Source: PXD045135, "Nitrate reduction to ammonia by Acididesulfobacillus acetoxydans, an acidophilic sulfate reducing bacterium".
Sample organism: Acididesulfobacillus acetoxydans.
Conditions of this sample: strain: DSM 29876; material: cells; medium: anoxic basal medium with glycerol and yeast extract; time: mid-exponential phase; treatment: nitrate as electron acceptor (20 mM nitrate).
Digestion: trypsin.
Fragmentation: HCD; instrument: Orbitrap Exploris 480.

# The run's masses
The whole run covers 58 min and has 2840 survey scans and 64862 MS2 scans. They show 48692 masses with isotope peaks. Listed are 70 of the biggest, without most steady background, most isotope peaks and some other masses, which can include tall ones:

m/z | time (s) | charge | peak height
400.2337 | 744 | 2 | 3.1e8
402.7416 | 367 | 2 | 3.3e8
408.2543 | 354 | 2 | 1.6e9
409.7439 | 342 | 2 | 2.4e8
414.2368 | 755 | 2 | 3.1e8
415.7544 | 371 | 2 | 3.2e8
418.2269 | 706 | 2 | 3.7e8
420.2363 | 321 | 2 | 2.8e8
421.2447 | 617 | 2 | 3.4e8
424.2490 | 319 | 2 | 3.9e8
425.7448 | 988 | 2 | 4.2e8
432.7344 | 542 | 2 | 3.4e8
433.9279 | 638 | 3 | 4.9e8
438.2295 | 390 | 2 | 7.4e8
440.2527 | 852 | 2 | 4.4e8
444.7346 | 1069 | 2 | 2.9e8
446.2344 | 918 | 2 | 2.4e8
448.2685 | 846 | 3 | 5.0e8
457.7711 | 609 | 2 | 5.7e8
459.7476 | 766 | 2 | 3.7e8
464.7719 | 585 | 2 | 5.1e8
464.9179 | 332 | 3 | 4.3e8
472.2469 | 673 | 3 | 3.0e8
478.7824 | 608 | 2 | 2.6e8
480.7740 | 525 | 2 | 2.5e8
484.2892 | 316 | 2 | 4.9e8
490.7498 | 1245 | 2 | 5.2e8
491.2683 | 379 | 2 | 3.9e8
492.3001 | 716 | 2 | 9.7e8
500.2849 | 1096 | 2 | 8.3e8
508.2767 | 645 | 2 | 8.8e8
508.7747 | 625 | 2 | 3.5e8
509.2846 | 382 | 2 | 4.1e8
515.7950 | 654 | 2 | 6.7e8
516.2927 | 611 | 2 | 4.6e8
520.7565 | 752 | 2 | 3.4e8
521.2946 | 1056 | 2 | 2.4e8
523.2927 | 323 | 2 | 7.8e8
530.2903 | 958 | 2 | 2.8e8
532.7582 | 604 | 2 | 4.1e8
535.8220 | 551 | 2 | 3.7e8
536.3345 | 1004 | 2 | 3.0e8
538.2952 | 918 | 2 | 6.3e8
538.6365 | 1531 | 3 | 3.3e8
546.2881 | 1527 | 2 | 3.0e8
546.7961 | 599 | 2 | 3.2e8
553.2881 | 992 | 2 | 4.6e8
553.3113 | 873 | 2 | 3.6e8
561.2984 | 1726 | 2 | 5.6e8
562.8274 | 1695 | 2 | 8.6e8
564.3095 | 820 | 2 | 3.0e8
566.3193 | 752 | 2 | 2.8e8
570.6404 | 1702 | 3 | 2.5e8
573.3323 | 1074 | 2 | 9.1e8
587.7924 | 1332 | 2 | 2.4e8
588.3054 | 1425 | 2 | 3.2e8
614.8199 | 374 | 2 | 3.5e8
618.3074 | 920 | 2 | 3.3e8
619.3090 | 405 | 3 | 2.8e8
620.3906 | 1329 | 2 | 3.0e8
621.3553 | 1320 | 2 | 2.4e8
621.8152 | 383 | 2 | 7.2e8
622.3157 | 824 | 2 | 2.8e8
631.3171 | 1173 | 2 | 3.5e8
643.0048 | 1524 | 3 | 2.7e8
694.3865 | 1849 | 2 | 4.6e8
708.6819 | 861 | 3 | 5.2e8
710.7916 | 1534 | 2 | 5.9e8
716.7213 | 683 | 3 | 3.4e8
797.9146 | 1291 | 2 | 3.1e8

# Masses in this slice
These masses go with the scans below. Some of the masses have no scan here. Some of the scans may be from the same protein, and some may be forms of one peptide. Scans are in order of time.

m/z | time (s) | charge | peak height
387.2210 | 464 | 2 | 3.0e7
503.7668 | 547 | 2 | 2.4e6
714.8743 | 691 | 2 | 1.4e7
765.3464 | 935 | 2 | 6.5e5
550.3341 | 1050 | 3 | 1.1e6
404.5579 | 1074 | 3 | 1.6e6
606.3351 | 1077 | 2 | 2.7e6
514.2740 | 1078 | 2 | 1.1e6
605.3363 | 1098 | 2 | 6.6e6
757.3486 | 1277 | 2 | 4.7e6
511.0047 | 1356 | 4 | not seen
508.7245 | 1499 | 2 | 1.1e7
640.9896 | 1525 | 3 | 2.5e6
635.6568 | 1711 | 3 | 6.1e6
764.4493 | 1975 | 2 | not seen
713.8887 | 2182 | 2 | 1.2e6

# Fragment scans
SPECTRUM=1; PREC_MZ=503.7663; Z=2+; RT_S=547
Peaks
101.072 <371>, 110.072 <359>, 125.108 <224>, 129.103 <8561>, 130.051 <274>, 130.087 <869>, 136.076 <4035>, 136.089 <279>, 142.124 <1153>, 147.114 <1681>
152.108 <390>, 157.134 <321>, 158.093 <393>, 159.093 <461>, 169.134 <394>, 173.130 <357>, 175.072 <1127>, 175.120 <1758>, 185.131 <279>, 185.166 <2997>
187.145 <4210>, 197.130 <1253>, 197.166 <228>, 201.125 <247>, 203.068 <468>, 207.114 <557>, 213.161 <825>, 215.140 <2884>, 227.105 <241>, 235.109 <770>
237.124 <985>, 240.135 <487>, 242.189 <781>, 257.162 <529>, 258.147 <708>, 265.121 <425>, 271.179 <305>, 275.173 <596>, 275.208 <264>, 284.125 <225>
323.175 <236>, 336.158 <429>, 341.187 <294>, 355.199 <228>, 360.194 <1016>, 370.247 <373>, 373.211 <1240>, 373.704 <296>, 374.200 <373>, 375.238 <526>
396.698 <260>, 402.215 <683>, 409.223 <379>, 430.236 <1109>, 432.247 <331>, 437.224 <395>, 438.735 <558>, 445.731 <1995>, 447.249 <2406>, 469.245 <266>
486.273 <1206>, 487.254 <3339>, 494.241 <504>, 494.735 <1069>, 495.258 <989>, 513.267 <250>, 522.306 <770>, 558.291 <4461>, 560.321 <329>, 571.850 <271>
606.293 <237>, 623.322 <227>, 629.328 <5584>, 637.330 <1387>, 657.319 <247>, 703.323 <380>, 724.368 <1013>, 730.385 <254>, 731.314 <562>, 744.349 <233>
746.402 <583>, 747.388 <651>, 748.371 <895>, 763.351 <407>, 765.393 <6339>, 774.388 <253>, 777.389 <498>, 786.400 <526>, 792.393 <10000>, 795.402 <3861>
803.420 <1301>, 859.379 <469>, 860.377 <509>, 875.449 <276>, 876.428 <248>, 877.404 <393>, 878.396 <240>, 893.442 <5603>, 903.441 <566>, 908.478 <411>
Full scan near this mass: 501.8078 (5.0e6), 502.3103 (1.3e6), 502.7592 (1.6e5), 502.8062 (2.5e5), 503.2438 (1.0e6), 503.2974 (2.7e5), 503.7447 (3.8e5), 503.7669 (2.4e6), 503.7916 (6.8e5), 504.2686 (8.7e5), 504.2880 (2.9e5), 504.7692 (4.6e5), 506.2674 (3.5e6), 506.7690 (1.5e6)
Peak identities: {"y8": 792.393, "y1-H2O": 129.103, "y9": 893.442, "y7": 629.328, "y6": 558.291, "a2": 187.145, "Imm-Y": 136.076, "y5": 487.254, "b2": 215.140, "y1": 147.114, "b2-H2O": 197.130, "y3": 373.211, "y4": 430.236, "b3-H2O": 360.194, "prec-NH3²⁺": 495.258, "int TY-CO": 237.124, "y1-NH3": 130.087, "int YA": 235.109, "y2-H2O": 258.147, "int YA-CO": 207.114, "int TYA": 336.158, "int TY": 265.121, "y5-H2O": 469.245, "y8²⁺": 396.698, "y8-H2O": 774.388, "int PE": 227.105, "y3-H2O": 355.199, "int GPE": 284.125}
Sequences that fit:
- ITYAAGGPEK: 99%
Looks chimeric with: VIATQGYGAK/2 at m/z 504.29, with b2 213.161, y3 275.173, y6 623.322, y7 724.368, y8 795.402

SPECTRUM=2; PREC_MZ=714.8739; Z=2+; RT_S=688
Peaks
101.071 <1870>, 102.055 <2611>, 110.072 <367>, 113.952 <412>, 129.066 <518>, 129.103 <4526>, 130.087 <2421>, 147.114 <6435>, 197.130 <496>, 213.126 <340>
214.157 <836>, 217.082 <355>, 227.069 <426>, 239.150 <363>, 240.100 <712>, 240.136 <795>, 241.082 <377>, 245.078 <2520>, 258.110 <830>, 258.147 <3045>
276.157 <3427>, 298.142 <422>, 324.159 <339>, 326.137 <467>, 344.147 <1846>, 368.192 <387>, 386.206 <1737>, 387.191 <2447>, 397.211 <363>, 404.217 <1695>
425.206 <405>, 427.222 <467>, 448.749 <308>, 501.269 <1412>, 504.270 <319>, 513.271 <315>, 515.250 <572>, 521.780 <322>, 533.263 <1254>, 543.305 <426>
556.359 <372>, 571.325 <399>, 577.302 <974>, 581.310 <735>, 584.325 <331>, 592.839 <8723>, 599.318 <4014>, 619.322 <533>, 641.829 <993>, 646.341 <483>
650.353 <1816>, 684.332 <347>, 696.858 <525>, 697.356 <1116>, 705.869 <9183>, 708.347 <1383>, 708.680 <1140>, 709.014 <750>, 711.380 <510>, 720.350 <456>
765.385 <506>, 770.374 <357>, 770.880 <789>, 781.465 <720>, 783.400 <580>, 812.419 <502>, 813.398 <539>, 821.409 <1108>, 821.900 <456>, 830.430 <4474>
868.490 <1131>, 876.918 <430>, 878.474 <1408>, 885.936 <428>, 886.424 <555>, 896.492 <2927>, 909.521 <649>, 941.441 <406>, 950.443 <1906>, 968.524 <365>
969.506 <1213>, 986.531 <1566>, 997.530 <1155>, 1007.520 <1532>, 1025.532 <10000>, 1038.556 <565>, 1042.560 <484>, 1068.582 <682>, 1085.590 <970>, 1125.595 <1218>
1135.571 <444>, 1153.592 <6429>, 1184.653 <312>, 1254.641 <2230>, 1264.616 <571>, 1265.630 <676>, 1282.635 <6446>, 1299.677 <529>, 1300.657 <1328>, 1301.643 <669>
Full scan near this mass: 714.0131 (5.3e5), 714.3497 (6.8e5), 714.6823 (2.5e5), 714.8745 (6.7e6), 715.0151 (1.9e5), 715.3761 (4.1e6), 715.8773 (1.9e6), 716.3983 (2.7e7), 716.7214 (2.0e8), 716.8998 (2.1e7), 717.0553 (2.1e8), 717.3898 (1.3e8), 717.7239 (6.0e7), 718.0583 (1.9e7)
Peak identities: {"b9": 1025.532, "prec-H2O²⁺": 705.869, "y10²⁺": 592.839, "b11": 1282.635, "y1": 147.114, "b10": 1153.592, "y1-H2O": 129.103, "y7": 830.430, "b5": 599.318, "y2": 276.157, "y2-H2O": 258.147, "b8": 896.492, "a1": 102.055, "b2": 245.078, "y3-NH3": 387.191, "y1-NH3": 130.087, "a11": 1254.641, "Imm-Q": 101.071, "b3": 344.147, "y11²⁺": 650.353, "y3-H2O": 386.206, "y3": 404.217, "y8": 986.531, "b9-H2O": 1007.520, "b8-H2O": 878.474, "y4": 533.263, "a10": 1125.595, "y8-NH3": 969.506, "a8": 868.490, "b10²⁺": 577.302, "int EQ": 258.110, "b5-H2O": 581.310, "int EQ-H2O": 240.100, "y9-NH3": 1068.582, "b11-H2O+i": 1265.630, "b7": 783.400, "y4-H2O": 515.250, "b11-H2O": 1264.616, "y7-NH3": 813.398, "y7-H2O": 812.419, "y5": 646.341, "int PSLE": 427.222, "b3-H2O": 326.137, "b10-H2O": 1135.571, "b2-H2O": 227.069, "y9²⁺": 543.305, "b4-H2O": 425.206, "a5": 571.325, "y8-H2O": 968.524, "a2": 217.082, "y10-NH3²⁺": 584.325, "b9-H2O²⁺": 504.270, "b9²⁺": 513.271, "b8²⁺": 448.749}
Sequences that fit:
- EDVVRPSLEQEK: 99%

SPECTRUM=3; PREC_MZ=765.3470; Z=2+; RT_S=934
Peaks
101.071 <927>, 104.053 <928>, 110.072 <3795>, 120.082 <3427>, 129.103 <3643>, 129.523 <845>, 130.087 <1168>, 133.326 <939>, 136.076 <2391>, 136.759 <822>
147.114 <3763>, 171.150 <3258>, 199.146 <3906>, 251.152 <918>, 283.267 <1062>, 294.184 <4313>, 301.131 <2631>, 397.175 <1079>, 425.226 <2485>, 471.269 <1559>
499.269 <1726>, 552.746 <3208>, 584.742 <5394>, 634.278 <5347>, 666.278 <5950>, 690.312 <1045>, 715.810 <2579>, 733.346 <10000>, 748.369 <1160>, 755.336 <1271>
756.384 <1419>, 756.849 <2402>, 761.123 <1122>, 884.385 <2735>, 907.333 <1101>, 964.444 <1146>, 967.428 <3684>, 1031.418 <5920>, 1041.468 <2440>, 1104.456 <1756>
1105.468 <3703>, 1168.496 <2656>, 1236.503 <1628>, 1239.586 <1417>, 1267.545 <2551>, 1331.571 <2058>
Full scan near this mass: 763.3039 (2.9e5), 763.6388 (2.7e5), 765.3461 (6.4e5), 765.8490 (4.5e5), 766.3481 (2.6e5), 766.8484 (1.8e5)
Peak identities: {"prec-CH4SO²⁺": 733.346, "y10²⁺": 666.278, "y8": 1031.418, "y9²⁺": 584.742, "y10-CH4SO²⁺": 634.278, "y2": 294.184, "b2": 199.146, "Imm-H": 110.072, "y1": 147.114, "b9": 1105.468, "y8-CH4SO": 967.428, "y1-H2O": 129.103, "Imm-F": 120.082, "a2": 171.150, "y9-CH4SO²⁺": 552.746, "y7": 884.385, "y9": 1168.496, "int YH": 301.131, "y11²⁺": 715.810, "y10-CH4SO": 1267.545, "y3": 425.226, "b9-CH4SO": 1041.468, "Imm-Y": 136.076, "y10": 1331.571, "b4": 499.269, "b10": 1236.503, "y6": 755.336, "y1-NH3": 130.087, "Imm-M": 104.053}
Sequences that fit:
- VVYHM(ox)ENTDMFK: 99%

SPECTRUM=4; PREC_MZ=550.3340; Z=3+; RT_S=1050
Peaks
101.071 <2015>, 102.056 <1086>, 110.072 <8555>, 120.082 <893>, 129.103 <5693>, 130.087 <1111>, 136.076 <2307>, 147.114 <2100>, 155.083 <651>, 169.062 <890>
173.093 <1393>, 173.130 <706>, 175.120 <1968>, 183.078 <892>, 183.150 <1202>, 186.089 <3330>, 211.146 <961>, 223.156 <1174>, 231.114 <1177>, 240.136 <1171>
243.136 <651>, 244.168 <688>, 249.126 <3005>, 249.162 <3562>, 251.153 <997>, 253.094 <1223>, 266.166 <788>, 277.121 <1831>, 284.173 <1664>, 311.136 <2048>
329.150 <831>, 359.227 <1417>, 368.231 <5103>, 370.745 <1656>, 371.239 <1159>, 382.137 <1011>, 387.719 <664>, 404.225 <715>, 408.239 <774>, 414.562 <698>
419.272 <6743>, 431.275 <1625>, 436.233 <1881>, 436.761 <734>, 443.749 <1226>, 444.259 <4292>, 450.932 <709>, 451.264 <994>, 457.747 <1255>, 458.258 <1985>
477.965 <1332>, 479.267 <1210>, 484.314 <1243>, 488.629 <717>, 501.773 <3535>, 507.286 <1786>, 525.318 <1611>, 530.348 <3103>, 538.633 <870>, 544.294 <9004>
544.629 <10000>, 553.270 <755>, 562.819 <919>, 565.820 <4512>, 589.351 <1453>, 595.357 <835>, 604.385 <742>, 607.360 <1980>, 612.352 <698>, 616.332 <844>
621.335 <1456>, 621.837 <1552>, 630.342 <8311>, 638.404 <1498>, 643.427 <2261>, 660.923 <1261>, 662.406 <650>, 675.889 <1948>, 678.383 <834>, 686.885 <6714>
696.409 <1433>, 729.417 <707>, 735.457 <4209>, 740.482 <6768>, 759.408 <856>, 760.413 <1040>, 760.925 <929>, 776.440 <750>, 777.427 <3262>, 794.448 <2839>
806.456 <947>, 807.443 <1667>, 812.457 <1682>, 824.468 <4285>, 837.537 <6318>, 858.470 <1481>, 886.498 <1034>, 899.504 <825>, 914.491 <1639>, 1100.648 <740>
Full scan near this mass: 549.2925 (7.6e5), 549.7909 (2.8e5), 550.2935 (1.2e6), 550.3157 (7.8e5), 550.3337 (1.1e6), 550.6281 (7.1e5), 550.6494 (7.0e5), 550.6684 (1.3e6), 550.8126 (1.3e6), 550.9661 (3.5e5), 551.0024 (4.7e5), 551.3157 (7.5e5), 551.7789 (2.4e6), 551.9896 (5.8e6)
Peak identities: {"y6": 740.482, "y7²⁺": 419.272, "y7": 837.537, "y4": 530.348, "b7-H2O": 794.448, "y5": 643.427, "b3-H2O": 311.136, "Imm-Q": 101.071, "y1": 175.120, "b7": 812.457, "y6²⁺": 370.745, "y3": 431.275, "a2": 173.093, "y11²⁺": 660.923, "int LEKL": 484.314, "a1": 102.056, "b2-H2O": 183.078, "b3": 329.150, "b5-H2O": 553.270, "y10²⁺": 604.385}
Sequences that fit:
- EAQLEKLPPLVQKR: 99%
Looks chimeric with: ANLHILDHPLIQHK/3 at m/z 550.32, with y1 147.114, b2 186.089, y2 284.173, b4 436.233, y4 525.318, y5 638.404, b6 662.406, y6 735.457, b7 777.427, b8 914.491

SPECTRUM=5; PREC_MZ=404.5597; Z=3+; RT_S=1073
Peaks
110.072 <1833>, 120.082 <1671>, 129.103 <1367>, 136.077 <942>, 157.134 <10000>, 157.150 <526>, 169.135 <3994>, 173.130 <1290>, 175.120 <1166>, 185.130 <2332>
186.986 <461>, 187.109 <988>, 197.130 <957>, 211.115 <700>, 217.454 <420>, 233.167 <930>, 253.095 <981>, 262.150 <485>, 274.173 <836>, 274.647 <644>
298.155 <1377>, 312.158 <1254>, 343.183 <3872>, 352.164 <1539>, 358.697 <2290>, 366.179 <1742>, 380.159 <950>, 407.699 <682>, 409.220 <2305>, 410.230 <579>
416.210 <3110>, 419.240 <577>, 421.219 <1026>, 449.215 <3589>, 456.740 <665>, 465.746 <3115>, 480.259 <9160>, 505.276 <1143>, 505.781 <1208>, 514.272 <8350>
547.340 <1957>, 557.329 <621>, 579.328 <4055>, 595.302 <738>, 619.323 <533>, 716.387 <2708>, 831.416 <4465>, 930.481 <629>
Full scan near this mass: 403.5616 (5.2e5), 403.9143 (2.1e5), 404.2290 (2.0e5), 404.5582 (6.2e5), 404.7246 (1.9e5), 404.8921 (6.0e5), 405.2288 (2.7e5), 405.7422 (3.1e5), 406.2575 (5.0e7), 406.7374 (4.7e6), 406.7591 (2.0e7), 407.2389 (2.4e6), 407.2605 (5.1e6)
Peak identities: {"a2": 157.134, "y4": 480.259, "y9²⁺": 514.272, "y7": 831.416, "y5": 579.328, "int PV-CO": 169.135, "y9³⁺": 343.183, "int PVDH": 449.215, "y8²⁺": 465.746, "y7²⁺": 416.210, "y6": 716.387, "b2": 185.130, "y3": 409.220, "y6²⁺": 358.697, "Imm-H": 110.072, "Imm-F": 120.082, "int VDH": 352.164, "int PVD": 312.158, "y1": 175.120, "int DH": 253.095, "int PV": 197.130, "y7-NH3²⁺": 407.699, "y8-H2O²⁺": 456.740, "y8": 930.481, "int PVDHVA": 619.323, "y2": 262.150}
Sequences that fit:
- ALPVDHVAFSR: 99%

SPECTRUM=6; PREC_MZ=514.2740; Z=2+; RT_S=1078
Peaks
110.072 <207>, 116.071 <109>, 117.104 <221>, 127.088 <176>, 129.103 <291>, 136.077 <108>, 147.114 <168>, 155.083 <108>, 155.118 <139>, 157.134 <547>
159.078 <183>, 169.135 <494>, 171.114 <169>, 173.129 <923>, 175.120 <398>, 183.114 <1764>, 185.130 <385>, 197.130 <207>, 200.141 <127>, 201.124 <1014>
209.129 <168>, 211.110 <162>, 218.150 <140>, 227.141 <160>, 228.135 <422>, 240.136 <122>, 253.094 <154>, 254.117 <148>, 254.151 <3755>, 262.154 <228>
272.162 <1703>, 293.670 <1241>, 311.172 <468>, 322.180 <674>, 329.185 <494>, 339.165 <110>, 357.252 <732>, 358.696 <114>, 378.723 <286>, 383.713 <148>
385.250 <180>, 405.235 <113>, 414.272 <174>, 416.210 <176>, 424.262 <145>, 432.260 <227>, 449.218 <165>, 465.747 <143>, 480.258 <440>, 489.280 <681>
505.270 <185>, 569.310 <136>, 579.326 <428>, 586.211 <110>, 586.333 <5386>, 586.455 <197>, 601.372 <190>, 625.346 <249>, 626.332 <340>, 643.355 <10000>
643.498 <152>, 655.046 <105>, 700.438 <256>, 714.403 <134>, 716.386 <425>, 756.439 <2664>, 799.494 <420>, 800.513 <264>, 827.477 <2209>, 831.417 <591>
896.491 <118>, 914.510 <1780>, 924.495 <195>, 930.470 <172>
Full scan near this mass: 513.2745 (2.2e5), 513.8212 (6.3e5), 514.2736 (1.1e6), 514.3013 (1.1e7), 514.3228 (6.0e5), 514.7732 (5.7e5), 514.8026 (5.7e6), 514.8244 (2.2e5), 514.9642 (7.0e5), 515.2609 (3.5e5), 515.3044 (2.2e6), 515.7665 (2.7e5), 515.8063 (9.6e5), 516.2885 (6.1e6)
Against scan 5, this peptide measures about 184.12 Da lighter. Recurring here: that scan's y4, y5, y6, y6²⁺, y7, y7²⁺, y8 and y8²⁺.
Peak identities: {"y7": 831.417, "a2": 169.135, "y4": 480.258, "y5": 579.326, "y6": 716.386, "y1": 175.120, "y2": 262.154, "Imm-H": 110.072, "b2": 197.130, "prec-H2O²⁺": 505.270, "y7²⁺": 416.210, "y8": 930.470, "b4": 449.218, "y8²⁺": 465.747, "y6²⁺": 358.696}
Sequences that fit:
- PVDHVAFSR: 90%

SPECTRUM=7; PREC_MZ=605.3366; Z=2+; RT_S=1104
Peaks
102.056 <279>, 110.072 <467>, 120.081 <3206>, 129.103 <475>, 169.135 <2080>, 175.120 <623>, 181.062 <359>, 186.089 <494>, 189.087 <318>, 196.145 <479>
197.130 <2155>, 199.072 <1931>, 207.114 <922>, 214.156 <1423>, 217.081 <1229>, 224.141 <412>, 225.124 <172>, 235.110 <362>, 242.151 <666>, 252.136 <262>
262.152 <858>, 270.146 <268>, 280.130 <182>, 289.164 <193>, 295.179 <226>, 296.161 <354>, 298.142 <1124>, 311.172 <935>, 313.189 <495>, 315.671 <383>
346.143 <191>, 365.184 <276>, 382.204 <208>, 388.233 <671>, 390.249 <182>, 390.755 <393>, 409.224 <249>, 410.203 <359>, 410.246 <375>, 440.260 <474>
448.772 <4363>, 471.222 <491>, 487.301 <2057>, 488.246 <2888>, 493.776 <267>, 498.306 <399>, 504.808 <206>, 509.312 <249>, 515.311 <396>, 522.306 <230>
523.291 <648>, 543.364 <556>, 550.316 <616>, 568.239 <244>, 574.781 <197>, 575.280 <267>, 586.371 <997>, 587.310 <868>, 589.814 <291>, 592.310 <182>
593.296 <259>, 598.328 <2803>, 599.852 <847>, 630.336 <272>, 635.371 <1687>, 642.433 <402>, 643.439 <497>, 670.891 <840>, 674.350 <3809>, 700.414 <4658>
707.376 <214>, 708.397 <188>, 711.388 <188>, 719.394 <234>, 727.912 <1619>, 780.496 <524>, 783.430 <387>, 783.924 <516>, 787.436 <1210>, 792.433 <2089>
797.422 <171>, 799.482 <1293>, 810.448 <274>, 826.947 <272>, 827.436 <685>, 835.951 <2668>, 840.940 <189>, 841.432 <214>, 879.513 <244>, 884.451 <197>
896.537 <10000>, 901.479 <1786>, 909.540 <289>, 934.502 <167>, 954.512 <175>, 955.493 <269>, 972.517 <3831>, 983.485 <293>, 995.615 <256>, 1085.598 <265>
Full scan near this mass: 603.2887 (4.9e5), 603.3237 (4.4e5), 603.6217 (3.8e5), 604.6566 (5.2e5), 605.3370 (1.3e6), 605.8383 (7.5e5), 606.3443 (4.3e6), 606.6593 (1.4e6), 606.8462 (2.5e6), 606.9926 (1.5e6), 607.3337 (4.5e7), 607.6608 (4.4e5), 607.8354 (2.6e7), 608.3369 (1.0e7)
Peak identities: {"y1": 175.120, "y5": 543.364, "Imm-H": 110.072, "y6": 642.433, "Imm-E": 102.056, "b5": 568.239, "y7²⁺": 390.249}
Sequences that fit:
- SDVEHVALLAR: 90%

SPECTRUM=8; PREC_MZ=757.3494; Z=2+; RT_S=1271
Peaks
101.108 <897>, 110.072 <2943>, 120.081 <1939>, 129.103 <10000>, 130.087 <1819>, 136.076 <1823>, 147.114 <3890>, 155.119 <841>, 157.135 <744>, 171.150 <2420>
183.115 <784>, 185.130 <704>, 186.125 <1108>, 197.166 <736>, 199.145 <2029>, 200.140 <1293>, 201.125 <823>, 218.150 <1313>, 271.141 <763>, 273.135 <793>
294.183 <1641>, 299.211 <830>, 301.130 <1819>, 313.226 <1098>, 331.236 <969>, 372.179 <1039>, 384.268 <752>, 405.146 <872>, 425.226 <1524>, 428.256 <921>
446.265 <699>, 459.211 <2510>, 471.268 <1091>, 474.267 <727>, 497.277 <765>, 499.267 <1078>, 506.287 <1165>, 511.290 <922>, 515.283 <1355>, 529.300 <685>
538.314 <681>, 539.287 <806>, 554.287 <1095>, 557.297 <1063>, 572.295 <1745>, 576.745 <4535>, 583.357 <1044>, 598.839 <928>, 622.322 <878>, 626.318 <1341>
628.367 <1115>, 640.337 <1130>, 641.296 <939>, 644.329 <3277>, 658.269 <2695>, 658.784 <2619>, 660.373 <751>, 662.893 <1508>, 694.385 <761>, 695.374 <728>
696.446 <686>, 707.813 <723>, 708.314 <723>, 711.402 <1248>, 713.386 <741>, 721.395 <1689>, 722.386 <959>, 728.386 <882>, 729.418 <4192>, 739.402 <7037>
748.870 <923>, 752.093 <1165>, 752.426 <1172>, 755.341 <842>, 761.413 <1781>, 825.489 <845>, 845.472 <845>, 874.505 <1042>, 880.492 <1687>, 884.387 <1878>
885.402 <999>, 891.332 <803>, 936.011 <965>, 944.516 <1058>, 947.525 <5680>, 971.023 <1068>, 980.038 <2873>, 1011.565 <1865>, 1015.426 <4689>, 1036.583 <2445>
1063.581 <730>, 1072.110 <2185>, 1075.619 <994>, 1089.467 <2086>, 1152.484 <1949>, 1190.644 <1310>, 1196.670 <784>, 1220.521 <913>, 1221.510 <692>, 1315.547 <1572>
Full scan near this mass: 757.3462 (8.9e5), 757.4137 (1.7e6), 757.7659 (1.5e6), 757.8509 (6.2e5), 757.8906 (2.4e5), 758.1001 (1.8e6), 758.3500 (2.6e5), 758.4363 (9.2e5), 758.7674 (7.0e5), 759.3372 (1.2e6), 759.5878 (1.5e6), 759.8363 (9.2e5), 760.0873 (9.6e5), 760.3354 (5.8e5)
Compared with scan 3, this peptide measures about 16.00 Da lighter. Shared peaks include that scan's b2, b4, y1, y2, y3, y6 and y7. Shifted by that mass, divided by the ion's charge: scan 3's b9 to 1089.467, b10 to 1220.521, y8 to 1015.426, y9 to 1152.484, y9²⁺ to 576.745.
Peak identities: {"y1-H2O": 129.103, "y8": 1015.426, "y9²⁺": 576.745, "y1": 147.114, "Imm-H": 110.072, "y10²⁺": 658.269, "a2": 171.150, "b9": 1089.467, "b2": 199.145, "y9": 1152.484, "Imm-F": 120.081, "y7": 884.387, "Imm-Y": 136.076, "y1-NH3": 130.087, "y2": 294.183, "y10": 1315.547, "y3": 425.226, "b4": 499.267, "y5": 641.296, "b10": 1220.521, "Imm-K": 101.108, "y6": 755.341, "y11²⁺+i": 708.314, "y11²⁺": 707.813}
Sequences that fit:
- VVYHMENTDMFK: 99%
Looks chimeric with: KAIAQAIEQKDKPYLQDLAK/3 at m/z 757.77, with b2 200.140, y2 218.150, b3 313.226, y3 331.236, y4 446.265, b6 583.357, b7 696.446, b8 825.489, y8 947.525, y9 1075.619, y10 1190.644, b11 1196.670

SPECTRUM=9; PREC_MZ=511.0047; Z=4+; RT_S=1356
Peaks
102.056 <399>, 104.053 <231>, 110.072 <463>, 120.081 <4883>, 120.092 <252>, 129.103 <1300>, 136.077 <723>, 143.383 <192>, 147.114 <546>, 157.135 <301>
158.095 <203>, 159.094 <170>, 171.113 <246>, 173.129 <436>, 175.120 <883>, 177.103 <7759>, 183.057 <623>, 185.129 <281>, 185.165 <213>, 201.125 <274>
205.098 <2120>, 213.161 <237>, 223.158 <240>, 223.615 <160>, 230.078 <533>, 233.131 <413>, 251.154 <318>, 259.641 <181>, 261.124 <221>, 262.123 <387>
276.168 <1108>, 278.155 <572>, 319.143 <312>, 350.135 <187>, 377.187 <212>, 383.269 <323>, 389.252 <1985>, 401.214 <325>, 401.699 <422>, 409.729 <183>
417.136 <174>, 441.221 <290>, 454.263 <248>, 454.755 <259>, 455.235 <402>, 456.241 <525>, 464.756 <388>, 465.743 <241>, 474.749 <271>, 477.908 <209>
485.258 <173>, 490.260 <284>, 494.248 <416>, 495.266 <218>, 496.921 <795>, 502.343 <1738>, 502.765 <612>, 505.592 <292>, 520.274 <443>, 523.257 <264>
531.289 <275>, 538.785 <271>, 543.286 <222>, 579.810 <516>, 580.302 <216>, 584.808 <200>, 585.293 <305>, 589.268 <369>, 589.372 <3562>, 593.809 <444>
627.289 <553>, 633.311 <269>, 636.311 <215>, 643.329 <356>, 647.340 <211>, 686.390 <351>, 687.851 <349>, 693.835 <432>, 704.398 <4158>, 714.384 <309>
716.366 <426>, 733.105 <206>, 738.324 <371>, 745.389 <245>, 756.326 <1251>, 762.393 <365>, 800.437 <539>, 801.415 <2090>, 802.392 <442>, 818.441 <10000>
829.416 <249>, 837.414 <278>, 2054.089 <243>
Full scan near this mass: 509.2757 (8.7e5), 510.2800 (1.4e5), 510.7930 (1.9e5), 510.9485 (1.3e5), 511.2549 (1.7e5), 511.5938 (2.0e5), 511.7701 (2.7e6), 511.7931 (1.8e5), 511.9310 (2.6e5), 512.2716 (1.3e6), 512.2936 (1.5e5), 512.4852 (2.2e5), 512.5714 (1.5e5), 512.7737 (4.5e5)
Peak identities: {"Imm-F": 120.081, "y1-H2O": 129.103, "y6": 756.326, "Imm-Y": 136.077, "y2": 278.155, "y5": 627.289, "y1": 147.114, "b8²⁺": 456.241, "Imm-H": 110.072, "b10²⁺": 593.809, "b9²⁺": 520.274, "Imm-E": 102.056, "y6-H2O": 738.324, "b11²⁺": 643.329, "b2": 251.154, "b10-NH3²⁺": 585.293, "y3": 441.221, "b5": 523.257, "a2": 223.158, "Imm-M": 104.053, "y2-NH3": 261.124, "b10-H2O²⁺": 584.808}
Sequences that fit:
- HLSANKPYQFVEGEYMK: 99%
Looks chimeric with: GFNDSLLTR/2 at m/z 511.77, with y1 175.120, b2 205.098, y2 276.168, b3 319.143, y3 389.252, y4 502.343, y5 589.372, y6 704.398, y7 818.441

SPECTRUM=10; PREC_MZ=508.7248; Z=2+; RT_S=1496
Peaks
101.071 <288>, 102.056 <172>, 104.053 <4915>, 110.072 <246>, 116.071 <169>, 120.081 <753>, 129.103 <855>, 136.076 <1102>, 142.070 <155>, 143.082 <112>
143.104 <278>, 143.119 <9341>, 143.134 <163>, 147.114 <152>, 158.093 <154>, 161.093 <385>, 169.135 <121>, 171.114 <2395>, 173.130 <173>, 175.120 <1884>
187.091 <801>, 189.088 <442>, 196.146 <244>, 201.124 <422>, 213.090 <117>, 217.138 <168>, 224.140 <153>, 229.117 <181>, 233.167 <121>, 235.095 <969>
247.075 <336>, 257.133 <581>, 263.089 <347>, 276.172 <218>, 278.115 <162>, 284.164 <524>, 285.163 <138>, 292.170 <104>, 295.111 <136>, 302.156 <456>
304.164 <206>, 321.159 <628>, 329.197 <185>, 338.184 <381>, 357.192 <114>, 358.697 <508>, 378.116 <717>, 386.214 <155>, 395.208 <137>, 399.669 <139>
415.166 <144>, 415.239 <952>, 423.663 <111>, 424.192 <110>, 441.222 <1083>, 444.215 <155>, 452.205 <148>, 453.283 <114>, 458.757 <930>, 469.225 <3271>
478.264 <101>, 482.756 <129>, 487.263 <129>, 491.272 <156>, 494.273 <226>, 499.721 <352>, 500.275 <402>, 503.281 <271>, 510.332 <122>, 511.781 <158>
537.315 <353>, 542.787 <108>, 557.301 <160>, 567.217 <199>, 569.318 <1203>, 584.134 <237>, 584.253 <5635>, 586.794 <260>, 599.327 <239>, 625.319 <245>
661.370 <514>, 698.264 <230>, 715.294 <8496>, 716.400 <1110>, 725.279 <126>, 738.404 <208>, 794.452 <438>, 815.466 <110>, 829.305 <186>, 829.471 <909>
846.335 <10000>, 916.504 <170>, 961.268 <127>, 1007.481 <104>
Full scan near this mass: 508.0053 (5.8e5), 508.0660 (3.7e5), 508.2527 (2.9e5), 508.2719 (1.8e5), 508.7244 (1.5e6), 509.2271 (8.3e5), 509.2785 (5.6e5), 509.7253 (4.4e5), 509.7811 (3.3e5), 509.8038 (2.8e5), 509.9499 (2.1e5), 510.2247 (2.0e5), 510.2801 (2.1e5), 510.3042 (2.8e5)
Peak identities: {"y6": 846.335, "a2": 143.119, "y5": 715.294, "y4": 584.253, "Imm-M": 104.053, "y3": 469.225, "b2": 171.114, "y1": 175.120, "Imm-Y": 136.076, "int MM-CO": 235.095, "int MMD": 378.116, "y2-NH3": 321.159, "b3": 302.156, "y2": 338.184, "prec-H2O²⁺": 499.721, "int MM": 263.089, "int MD": 247.075, "y5-NH3": 698.264, "y6-NH3": 829.305, "y1-NH3": 158.093, "int MY": 295.111}
Sequences that fit:
- GIMMDMYR: 99%

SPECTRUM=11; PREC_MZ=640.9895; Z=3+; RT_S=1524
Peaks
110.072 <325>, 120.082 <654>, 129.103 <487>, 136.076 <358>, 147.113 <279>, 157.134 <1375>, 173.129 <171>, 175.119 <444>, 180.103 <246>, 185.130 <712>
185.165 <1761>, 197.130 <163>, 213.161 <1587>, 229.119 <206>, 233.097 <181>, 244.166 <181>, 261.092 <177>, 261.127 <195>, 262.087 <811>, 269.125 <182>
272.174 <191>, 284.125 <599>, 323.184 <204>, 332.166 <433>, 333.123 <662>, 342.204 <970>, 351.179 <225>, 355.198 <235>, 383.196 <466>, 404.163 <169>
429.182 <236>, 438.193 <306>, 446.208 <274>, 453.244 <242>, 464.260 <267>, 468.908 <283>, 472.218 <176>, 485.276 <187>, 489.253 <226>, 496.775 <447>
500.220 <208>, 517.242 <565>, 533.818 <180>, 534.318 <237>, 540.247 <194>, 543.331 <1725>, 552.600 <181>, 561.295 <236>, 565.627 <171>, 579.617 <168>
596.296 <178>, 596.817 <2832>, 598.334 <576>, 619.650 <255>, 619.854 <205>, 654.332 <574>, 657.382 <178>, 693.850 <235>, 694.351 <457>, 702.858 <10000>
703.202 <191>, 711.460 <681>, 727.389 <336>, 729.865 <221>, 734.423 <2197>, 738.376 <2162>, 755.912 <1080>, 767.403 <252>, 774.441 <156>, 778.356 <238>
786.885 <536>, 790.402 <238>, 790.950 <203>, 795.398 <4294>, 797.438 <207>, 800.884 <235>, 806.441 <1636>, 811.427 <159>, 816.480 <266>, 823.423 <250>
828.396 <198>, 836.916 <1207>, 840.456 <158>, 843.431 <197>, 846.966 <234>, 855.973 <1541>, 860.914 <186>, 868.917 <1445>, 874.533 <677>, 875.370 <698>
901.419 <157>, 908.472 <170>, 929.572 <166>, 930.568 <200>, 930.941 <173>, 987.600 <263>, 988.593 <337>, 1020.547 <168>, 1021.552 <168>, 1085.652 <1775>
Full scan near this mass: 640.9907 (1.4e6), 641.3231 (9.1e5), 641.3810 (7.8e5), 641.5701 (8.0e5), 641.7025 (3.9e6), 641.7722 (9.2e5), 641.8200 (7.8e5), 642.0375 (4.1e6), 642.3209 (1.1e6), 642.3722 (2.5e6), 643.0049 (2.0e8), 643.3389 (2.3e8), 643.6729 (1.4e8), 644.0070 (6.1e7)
Peak identities: {"y12²⁺": 702.858, "y14²⁺": 795.398, "y10²⁺": 596.817, "y13²⁺": 738.376, "y15²⁺": 868.917, "a2": 157.134, "y15-CH4SO²⁺": 836.916, "int M(ox)N": 262.087, "b2": 185.130, "int M(ox)NA": 333.123, "Imm-F": 120.082, "int APD": 284.125, "y11²⁺": 654.332, "b5": 517.242, "y14-NH3²⁺": 786.885, "y12-NH3²⁺": 694.351, "y8²⁺": 496.775, "y1": 175.119, "b3": 332.166, "b4": 446.208, "y9²⁺": 561.295, "b4-NH3": 429.182, "y12-H2O²⁺": 693.850, "a5": 489.253, "y13-NH3²⁺": 729.865, "b5-NH3": 500.220, "int LM(ox)": 261.127, "y2": 272.174, "y5-NH3": 657.382, "y15³⁺": 579.617, "int VP": 197.130}
Sequences that fit:
- ALM(ox)NAPDAENGFFRVPR: 99%
Looks chimeric with: AAAHLSLDAGILK/2 at m/z 640.38, with y1 147.113, b4 351.179, b5 464.260, y9 929.572, b11 1020.547

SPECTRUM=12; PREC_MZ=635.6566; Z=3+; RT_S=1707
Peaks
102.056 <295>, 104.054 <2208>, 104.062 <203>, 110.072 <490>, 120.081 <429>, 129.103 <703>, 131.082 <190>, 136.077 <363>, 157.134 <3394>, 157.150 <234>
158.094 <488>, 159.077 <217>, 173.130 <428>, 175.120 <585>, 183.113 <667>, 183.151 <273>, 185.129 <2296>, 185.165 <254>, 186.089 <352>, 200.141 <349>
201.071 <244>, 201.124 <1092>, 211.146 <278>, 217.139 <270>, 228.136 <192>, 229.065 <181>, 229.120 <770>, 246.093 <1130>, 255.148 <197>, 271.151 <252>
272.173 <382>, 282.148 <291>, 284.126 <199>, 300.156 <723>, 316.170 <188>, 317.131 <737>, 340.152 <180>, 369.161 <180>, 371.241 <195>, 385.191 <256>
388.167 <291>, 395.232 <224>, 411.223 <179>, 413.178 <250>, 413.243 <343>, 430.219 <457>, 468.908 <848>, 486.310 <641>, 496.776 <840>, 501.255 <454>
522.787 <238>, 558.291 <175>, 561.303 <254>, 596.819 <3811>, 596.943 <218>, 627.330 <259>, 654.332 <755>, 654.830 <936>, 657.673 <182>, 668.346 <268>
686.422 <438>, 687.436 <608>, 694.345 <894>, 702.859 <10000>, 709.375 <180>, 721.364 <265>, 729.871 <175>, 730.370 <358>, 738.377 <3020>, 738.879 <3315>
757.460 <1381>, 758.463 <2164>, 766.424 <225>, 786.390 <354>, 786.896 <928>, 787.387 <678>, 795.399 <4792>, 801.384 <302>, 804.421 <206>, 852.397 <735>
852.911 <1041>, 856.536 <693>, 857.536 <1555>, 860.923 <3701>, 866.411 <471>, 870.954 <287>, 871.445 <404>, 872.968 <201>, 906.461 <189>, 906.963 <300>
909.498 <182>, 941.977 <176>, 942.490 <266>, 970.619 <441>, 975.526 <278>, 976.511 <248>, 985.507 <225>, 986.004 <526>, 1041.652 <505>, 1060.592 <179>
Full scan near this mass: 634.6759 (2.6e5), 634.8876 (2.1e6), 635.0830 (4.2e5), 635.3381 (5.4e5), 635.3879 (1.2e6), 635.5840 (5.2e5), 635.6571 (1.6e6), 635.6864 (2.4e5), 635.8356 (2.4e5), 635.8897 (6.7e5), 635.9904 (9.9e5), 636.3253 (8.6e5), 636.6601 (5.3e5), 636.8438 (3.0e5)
Against scan 11, this peptide measures about 16.00 Da lighter. Recurring here: scan 11's y2, y8²⁺, y9²⁺, y10²⁺, y11²⁺, y12²⁺, y13²⁺ and y14²⁺. Shifted by that mass, divided by the ion's charge: scan 11's b3 to 316.170, b4 to 430.219, b5 to 501.255, y15²⁺ to 860.923.
Peak identities: {"y12²⁺": 702.859, "y14²⁺": 795.399, "y10²⁺": 596.819, "y15²⁺": 860.923, "a2": 157.134, "y13²⁺+i": 738.879, "y13²⁺": 738.377, "b2": 185.129, "Imm-M": 104.054, "int MN": 246.093, "y11²⁺+i": 654.830, "y14-NH3²⁺": 786.896, "y12-NH3²⁺": 694.345, "y8²⁺": 496.776, "y11²⁺": 654.332, "int MNA": 317.131, "y15-NH3²⁺": 852.397, "y1": 175.120, "y1-NH3": 158.094, "b4": 430.219, "b5": 501.255, "Imm-F": 120.081, "y2": 272.173, "y14-H2O²⁺": 786.390, "int NA": 186.089, "Imm-E": 102.056, "y8-NH3": 975.526, "y9²⁺": 561.303, "int APD": 284.126, "y2-NH3": 255.148, "y3": 371.241, "b3": 316.170, "y13-NH3²⁺": 729.871}
Sequences that fit:
- ALMNAPDAENGFFRVPR: 99%
Looks chimeric with: EVALVASIPITR/2 at m/z 634.89, with b2 229.120, b3 300.156, b4 413.243, y4 486.310, y6 686.422, y7 757.460, y8 856.536

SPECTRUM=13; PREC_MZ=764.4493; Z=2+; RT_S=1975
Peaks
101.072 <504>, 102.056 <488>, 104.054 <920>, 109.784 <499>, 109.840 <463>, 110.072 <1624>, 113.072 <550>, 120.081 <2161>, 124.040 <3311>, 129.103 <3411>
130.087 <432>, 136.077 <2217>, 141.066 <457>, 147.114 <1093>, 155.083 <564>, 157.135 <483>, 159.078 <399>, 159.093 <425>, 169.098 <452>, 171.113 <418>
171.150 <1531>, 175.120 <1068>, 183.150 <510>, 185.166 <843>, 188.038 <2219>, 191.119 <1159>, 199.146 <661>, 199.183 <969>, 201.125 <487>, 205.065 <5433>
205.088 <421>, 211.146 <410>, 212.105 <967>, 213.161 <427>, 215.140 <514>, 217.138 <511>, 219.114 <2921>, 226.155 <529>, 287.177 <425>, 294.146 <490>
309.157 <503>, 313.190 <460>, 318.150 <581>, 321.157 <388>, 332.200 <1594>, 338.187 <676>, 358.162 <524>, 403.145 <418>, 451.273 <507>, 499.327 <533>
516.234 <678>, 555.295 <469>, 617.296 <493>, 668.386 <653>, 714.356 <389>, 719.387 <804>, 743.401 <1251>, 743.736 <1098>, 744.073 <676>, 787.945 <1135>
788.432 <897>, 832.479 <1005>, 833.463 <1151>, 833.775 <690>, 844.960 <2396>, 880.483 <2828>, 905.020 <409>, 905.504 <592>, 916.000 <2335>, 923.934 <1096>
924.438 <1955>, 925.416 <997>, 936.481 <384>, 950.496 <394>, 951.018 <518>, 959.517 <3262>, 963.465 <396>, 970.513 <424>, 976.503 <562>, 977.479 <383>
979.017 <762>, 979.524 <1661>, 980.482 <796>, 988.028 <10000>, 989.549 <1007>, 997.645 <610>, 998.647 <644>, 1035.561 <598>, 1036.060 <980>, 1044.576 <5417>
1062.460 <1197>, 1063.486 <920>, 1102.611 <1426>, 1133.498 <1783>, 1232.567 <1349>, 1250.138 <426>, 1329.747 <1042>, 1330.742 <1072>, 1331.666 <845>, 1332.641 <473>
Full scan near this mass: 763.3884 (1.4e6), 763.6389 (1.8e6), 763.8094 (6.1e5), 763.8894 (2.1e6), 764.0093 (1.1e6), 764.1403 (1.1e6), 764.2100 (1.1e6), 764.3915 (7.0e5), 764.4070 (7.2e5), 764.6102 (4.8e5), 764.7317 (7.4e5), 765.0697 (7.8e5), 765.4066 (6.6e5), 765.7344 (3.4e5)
Peak identities: {"y1-H2O": 129.103, "a2": 171.150, "y10": 1102.611, "y1": 147.114, "y13+i": 1330.742, "y13": 1329.747, "y7": 832.479, "y6": 719.387, "b2": 199.146, "Imm-Q": 101.072, "Imm-E": 102.056, "b4": 313.190, "y1-NH3": 130.087}
Sequences that fit:
- VVGGINGVITQLTEK: 90%
Looks chimeric with: FALISADELVVAHTNENEYR/3 at m/z 764.39, with y1 175.120, b2 219.114, b3 332.200, y2 338.187, y8 1062.460, y9 1133.498, y10 1232.567

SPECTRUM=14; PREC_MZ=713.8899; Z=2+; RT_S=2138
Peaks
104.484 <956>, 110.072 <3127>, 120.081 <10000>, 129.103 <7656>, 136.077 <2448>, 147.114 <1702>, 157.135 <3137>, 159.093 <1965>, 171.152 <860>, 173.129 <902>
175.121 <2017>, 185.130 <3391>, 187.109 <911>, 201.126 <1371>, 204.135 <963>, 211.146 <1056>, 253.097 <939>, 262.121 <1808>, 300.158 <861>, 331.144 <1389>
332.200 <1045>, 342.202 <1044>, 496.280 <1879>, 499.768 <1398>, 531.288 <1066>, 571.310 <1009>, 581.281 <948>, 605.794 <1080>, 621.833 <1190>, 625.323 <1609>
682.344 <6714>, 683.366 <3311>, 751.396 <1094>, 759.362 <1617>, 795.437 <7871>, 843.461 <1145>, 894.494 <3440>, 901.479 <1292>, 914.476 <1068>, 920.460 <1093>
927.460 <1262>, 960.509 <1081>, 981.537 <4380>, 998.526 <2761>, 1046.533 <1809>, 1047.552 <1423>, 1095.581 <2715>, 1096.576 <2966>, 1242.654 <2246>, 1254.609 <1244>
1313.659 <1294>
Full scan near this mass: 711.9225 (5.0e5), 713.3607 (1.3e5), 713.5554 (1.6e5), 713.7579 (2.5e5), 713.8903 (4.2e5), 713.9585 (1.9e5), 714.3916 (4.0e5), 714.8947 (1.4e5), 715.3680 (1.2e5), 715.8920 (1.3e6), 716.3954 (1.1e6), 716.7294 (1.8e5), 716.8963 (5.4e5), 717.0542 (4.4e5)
Peak identities: {"Imm-F": 120.081, "y7": 795.437, "y1-H2O": 129.103, "y6": 682.344, "y9": 981.537, "y8": 894.494, "b2": 185.130, "a2": 157.135, "y10+i": 1096.576, "y10": 1095.581, "y11": 1242.654, "y4": 496.280, "int FN": 262.121, "y1": 147.114, "y5": 625.323, "y12": 1313.659, "y11²⁺": 621.833, "b9-NH3": 914.476, "b3": 332.200, "int SV": 187.109, "int IGE": 300.158}
Sequences that fit:
- LAFNSVIGEFTTK: 99%

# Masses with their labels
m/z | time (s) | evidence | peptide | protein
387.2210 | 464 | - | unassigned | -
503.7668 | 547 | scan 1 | ITYAAGGPEK | 2Fe-2S ferredoxin-type iron-sulfur binding domain protein (A0A8S0X4H8)
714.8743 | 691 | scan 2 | EDVVRPSLEQEK | gatC
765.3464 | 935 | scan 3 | VVYHM(ox)ENTDMFK | Uroporphyrinogen decarboxylase (A0A8S0WF84)
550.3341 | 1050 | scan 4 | EAQLEKLPPLVQKR | 2Fe-2S ferredoxin-type iron-sulfur binding domain protein (A0A8S0X4H8)
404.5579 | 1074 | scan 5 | ALPVDHVAFSR | 2Fe-2S ferredoxin-type iron-sulfur binding domain protein (A0A8S0X4H8)
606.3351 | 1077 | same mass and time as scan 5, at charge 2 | ALPVDHVAFSR | 2Fe-2S ferredoxin-type iron-sulfur binding domain protein (A0A8S0X4H8)
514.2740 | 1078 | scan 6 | PVDHVAFSR | 2Fe-2S ferredoxin-type iron-sulfur binding domain protein (A0A8S0X4H8)
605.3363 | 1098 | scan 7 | SDVEHVALLAR | gatC
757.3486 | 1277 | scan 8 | VVYHMENTDMFK | Uroporphyrinogen decarboxylase (A0A8S0WF84)
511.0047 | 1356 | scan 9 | HLSANKPYQFVEGEYMK | Uroporphyrinogen decarboxylase (A0A8S0WF84)
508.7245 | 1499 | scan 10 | GIMMDMYR | Uroporphyrinogen decarboxylase (A0A8S0WF84)
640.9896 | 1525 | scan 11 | ALM(ox)NAPDAENGFFRVPR | gatC
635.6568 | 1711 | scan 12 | ALMNAPDAENGFFRVPR | gatC
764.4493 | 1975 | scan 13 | VVGGINGVITQLTEK | 2Fe-2S ferredoxin-type iron-sulfur binding domain protein (A0A8S0X4H8)
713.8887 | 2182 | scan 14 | LAFNSVIGEFTTK | VanW like protein (A0A8S0XX91)

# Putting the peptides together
- Scans 1, 4, 5, 6 and 13: 5 peptides of 2Fe-2S ferredoxin-type iron-sulfur binding domain protein (DEACI_1433, A0A8S0X4H8). These scans cover residues 144-154, 237-246, 254-268 and 455-468 of its 608 residues.
- Scans 2, 7, 11 and 12: 3 peptides of Aspartyl/glutamyl-tRNA(Asn/Gln) amidotransferase subunit C (gatC, A0A8S0XCF6). These scans cover residues 17-27 and 75-103 of its 105 residues.
- Scans 3, 8, 9 and 10: 3 peptides of Uroporphyrinogen decarboxylase (DEACI_1425, A0A8S0WF84). These scans cover residues 98-114, 227-234 and 328-339 of its 413 residues.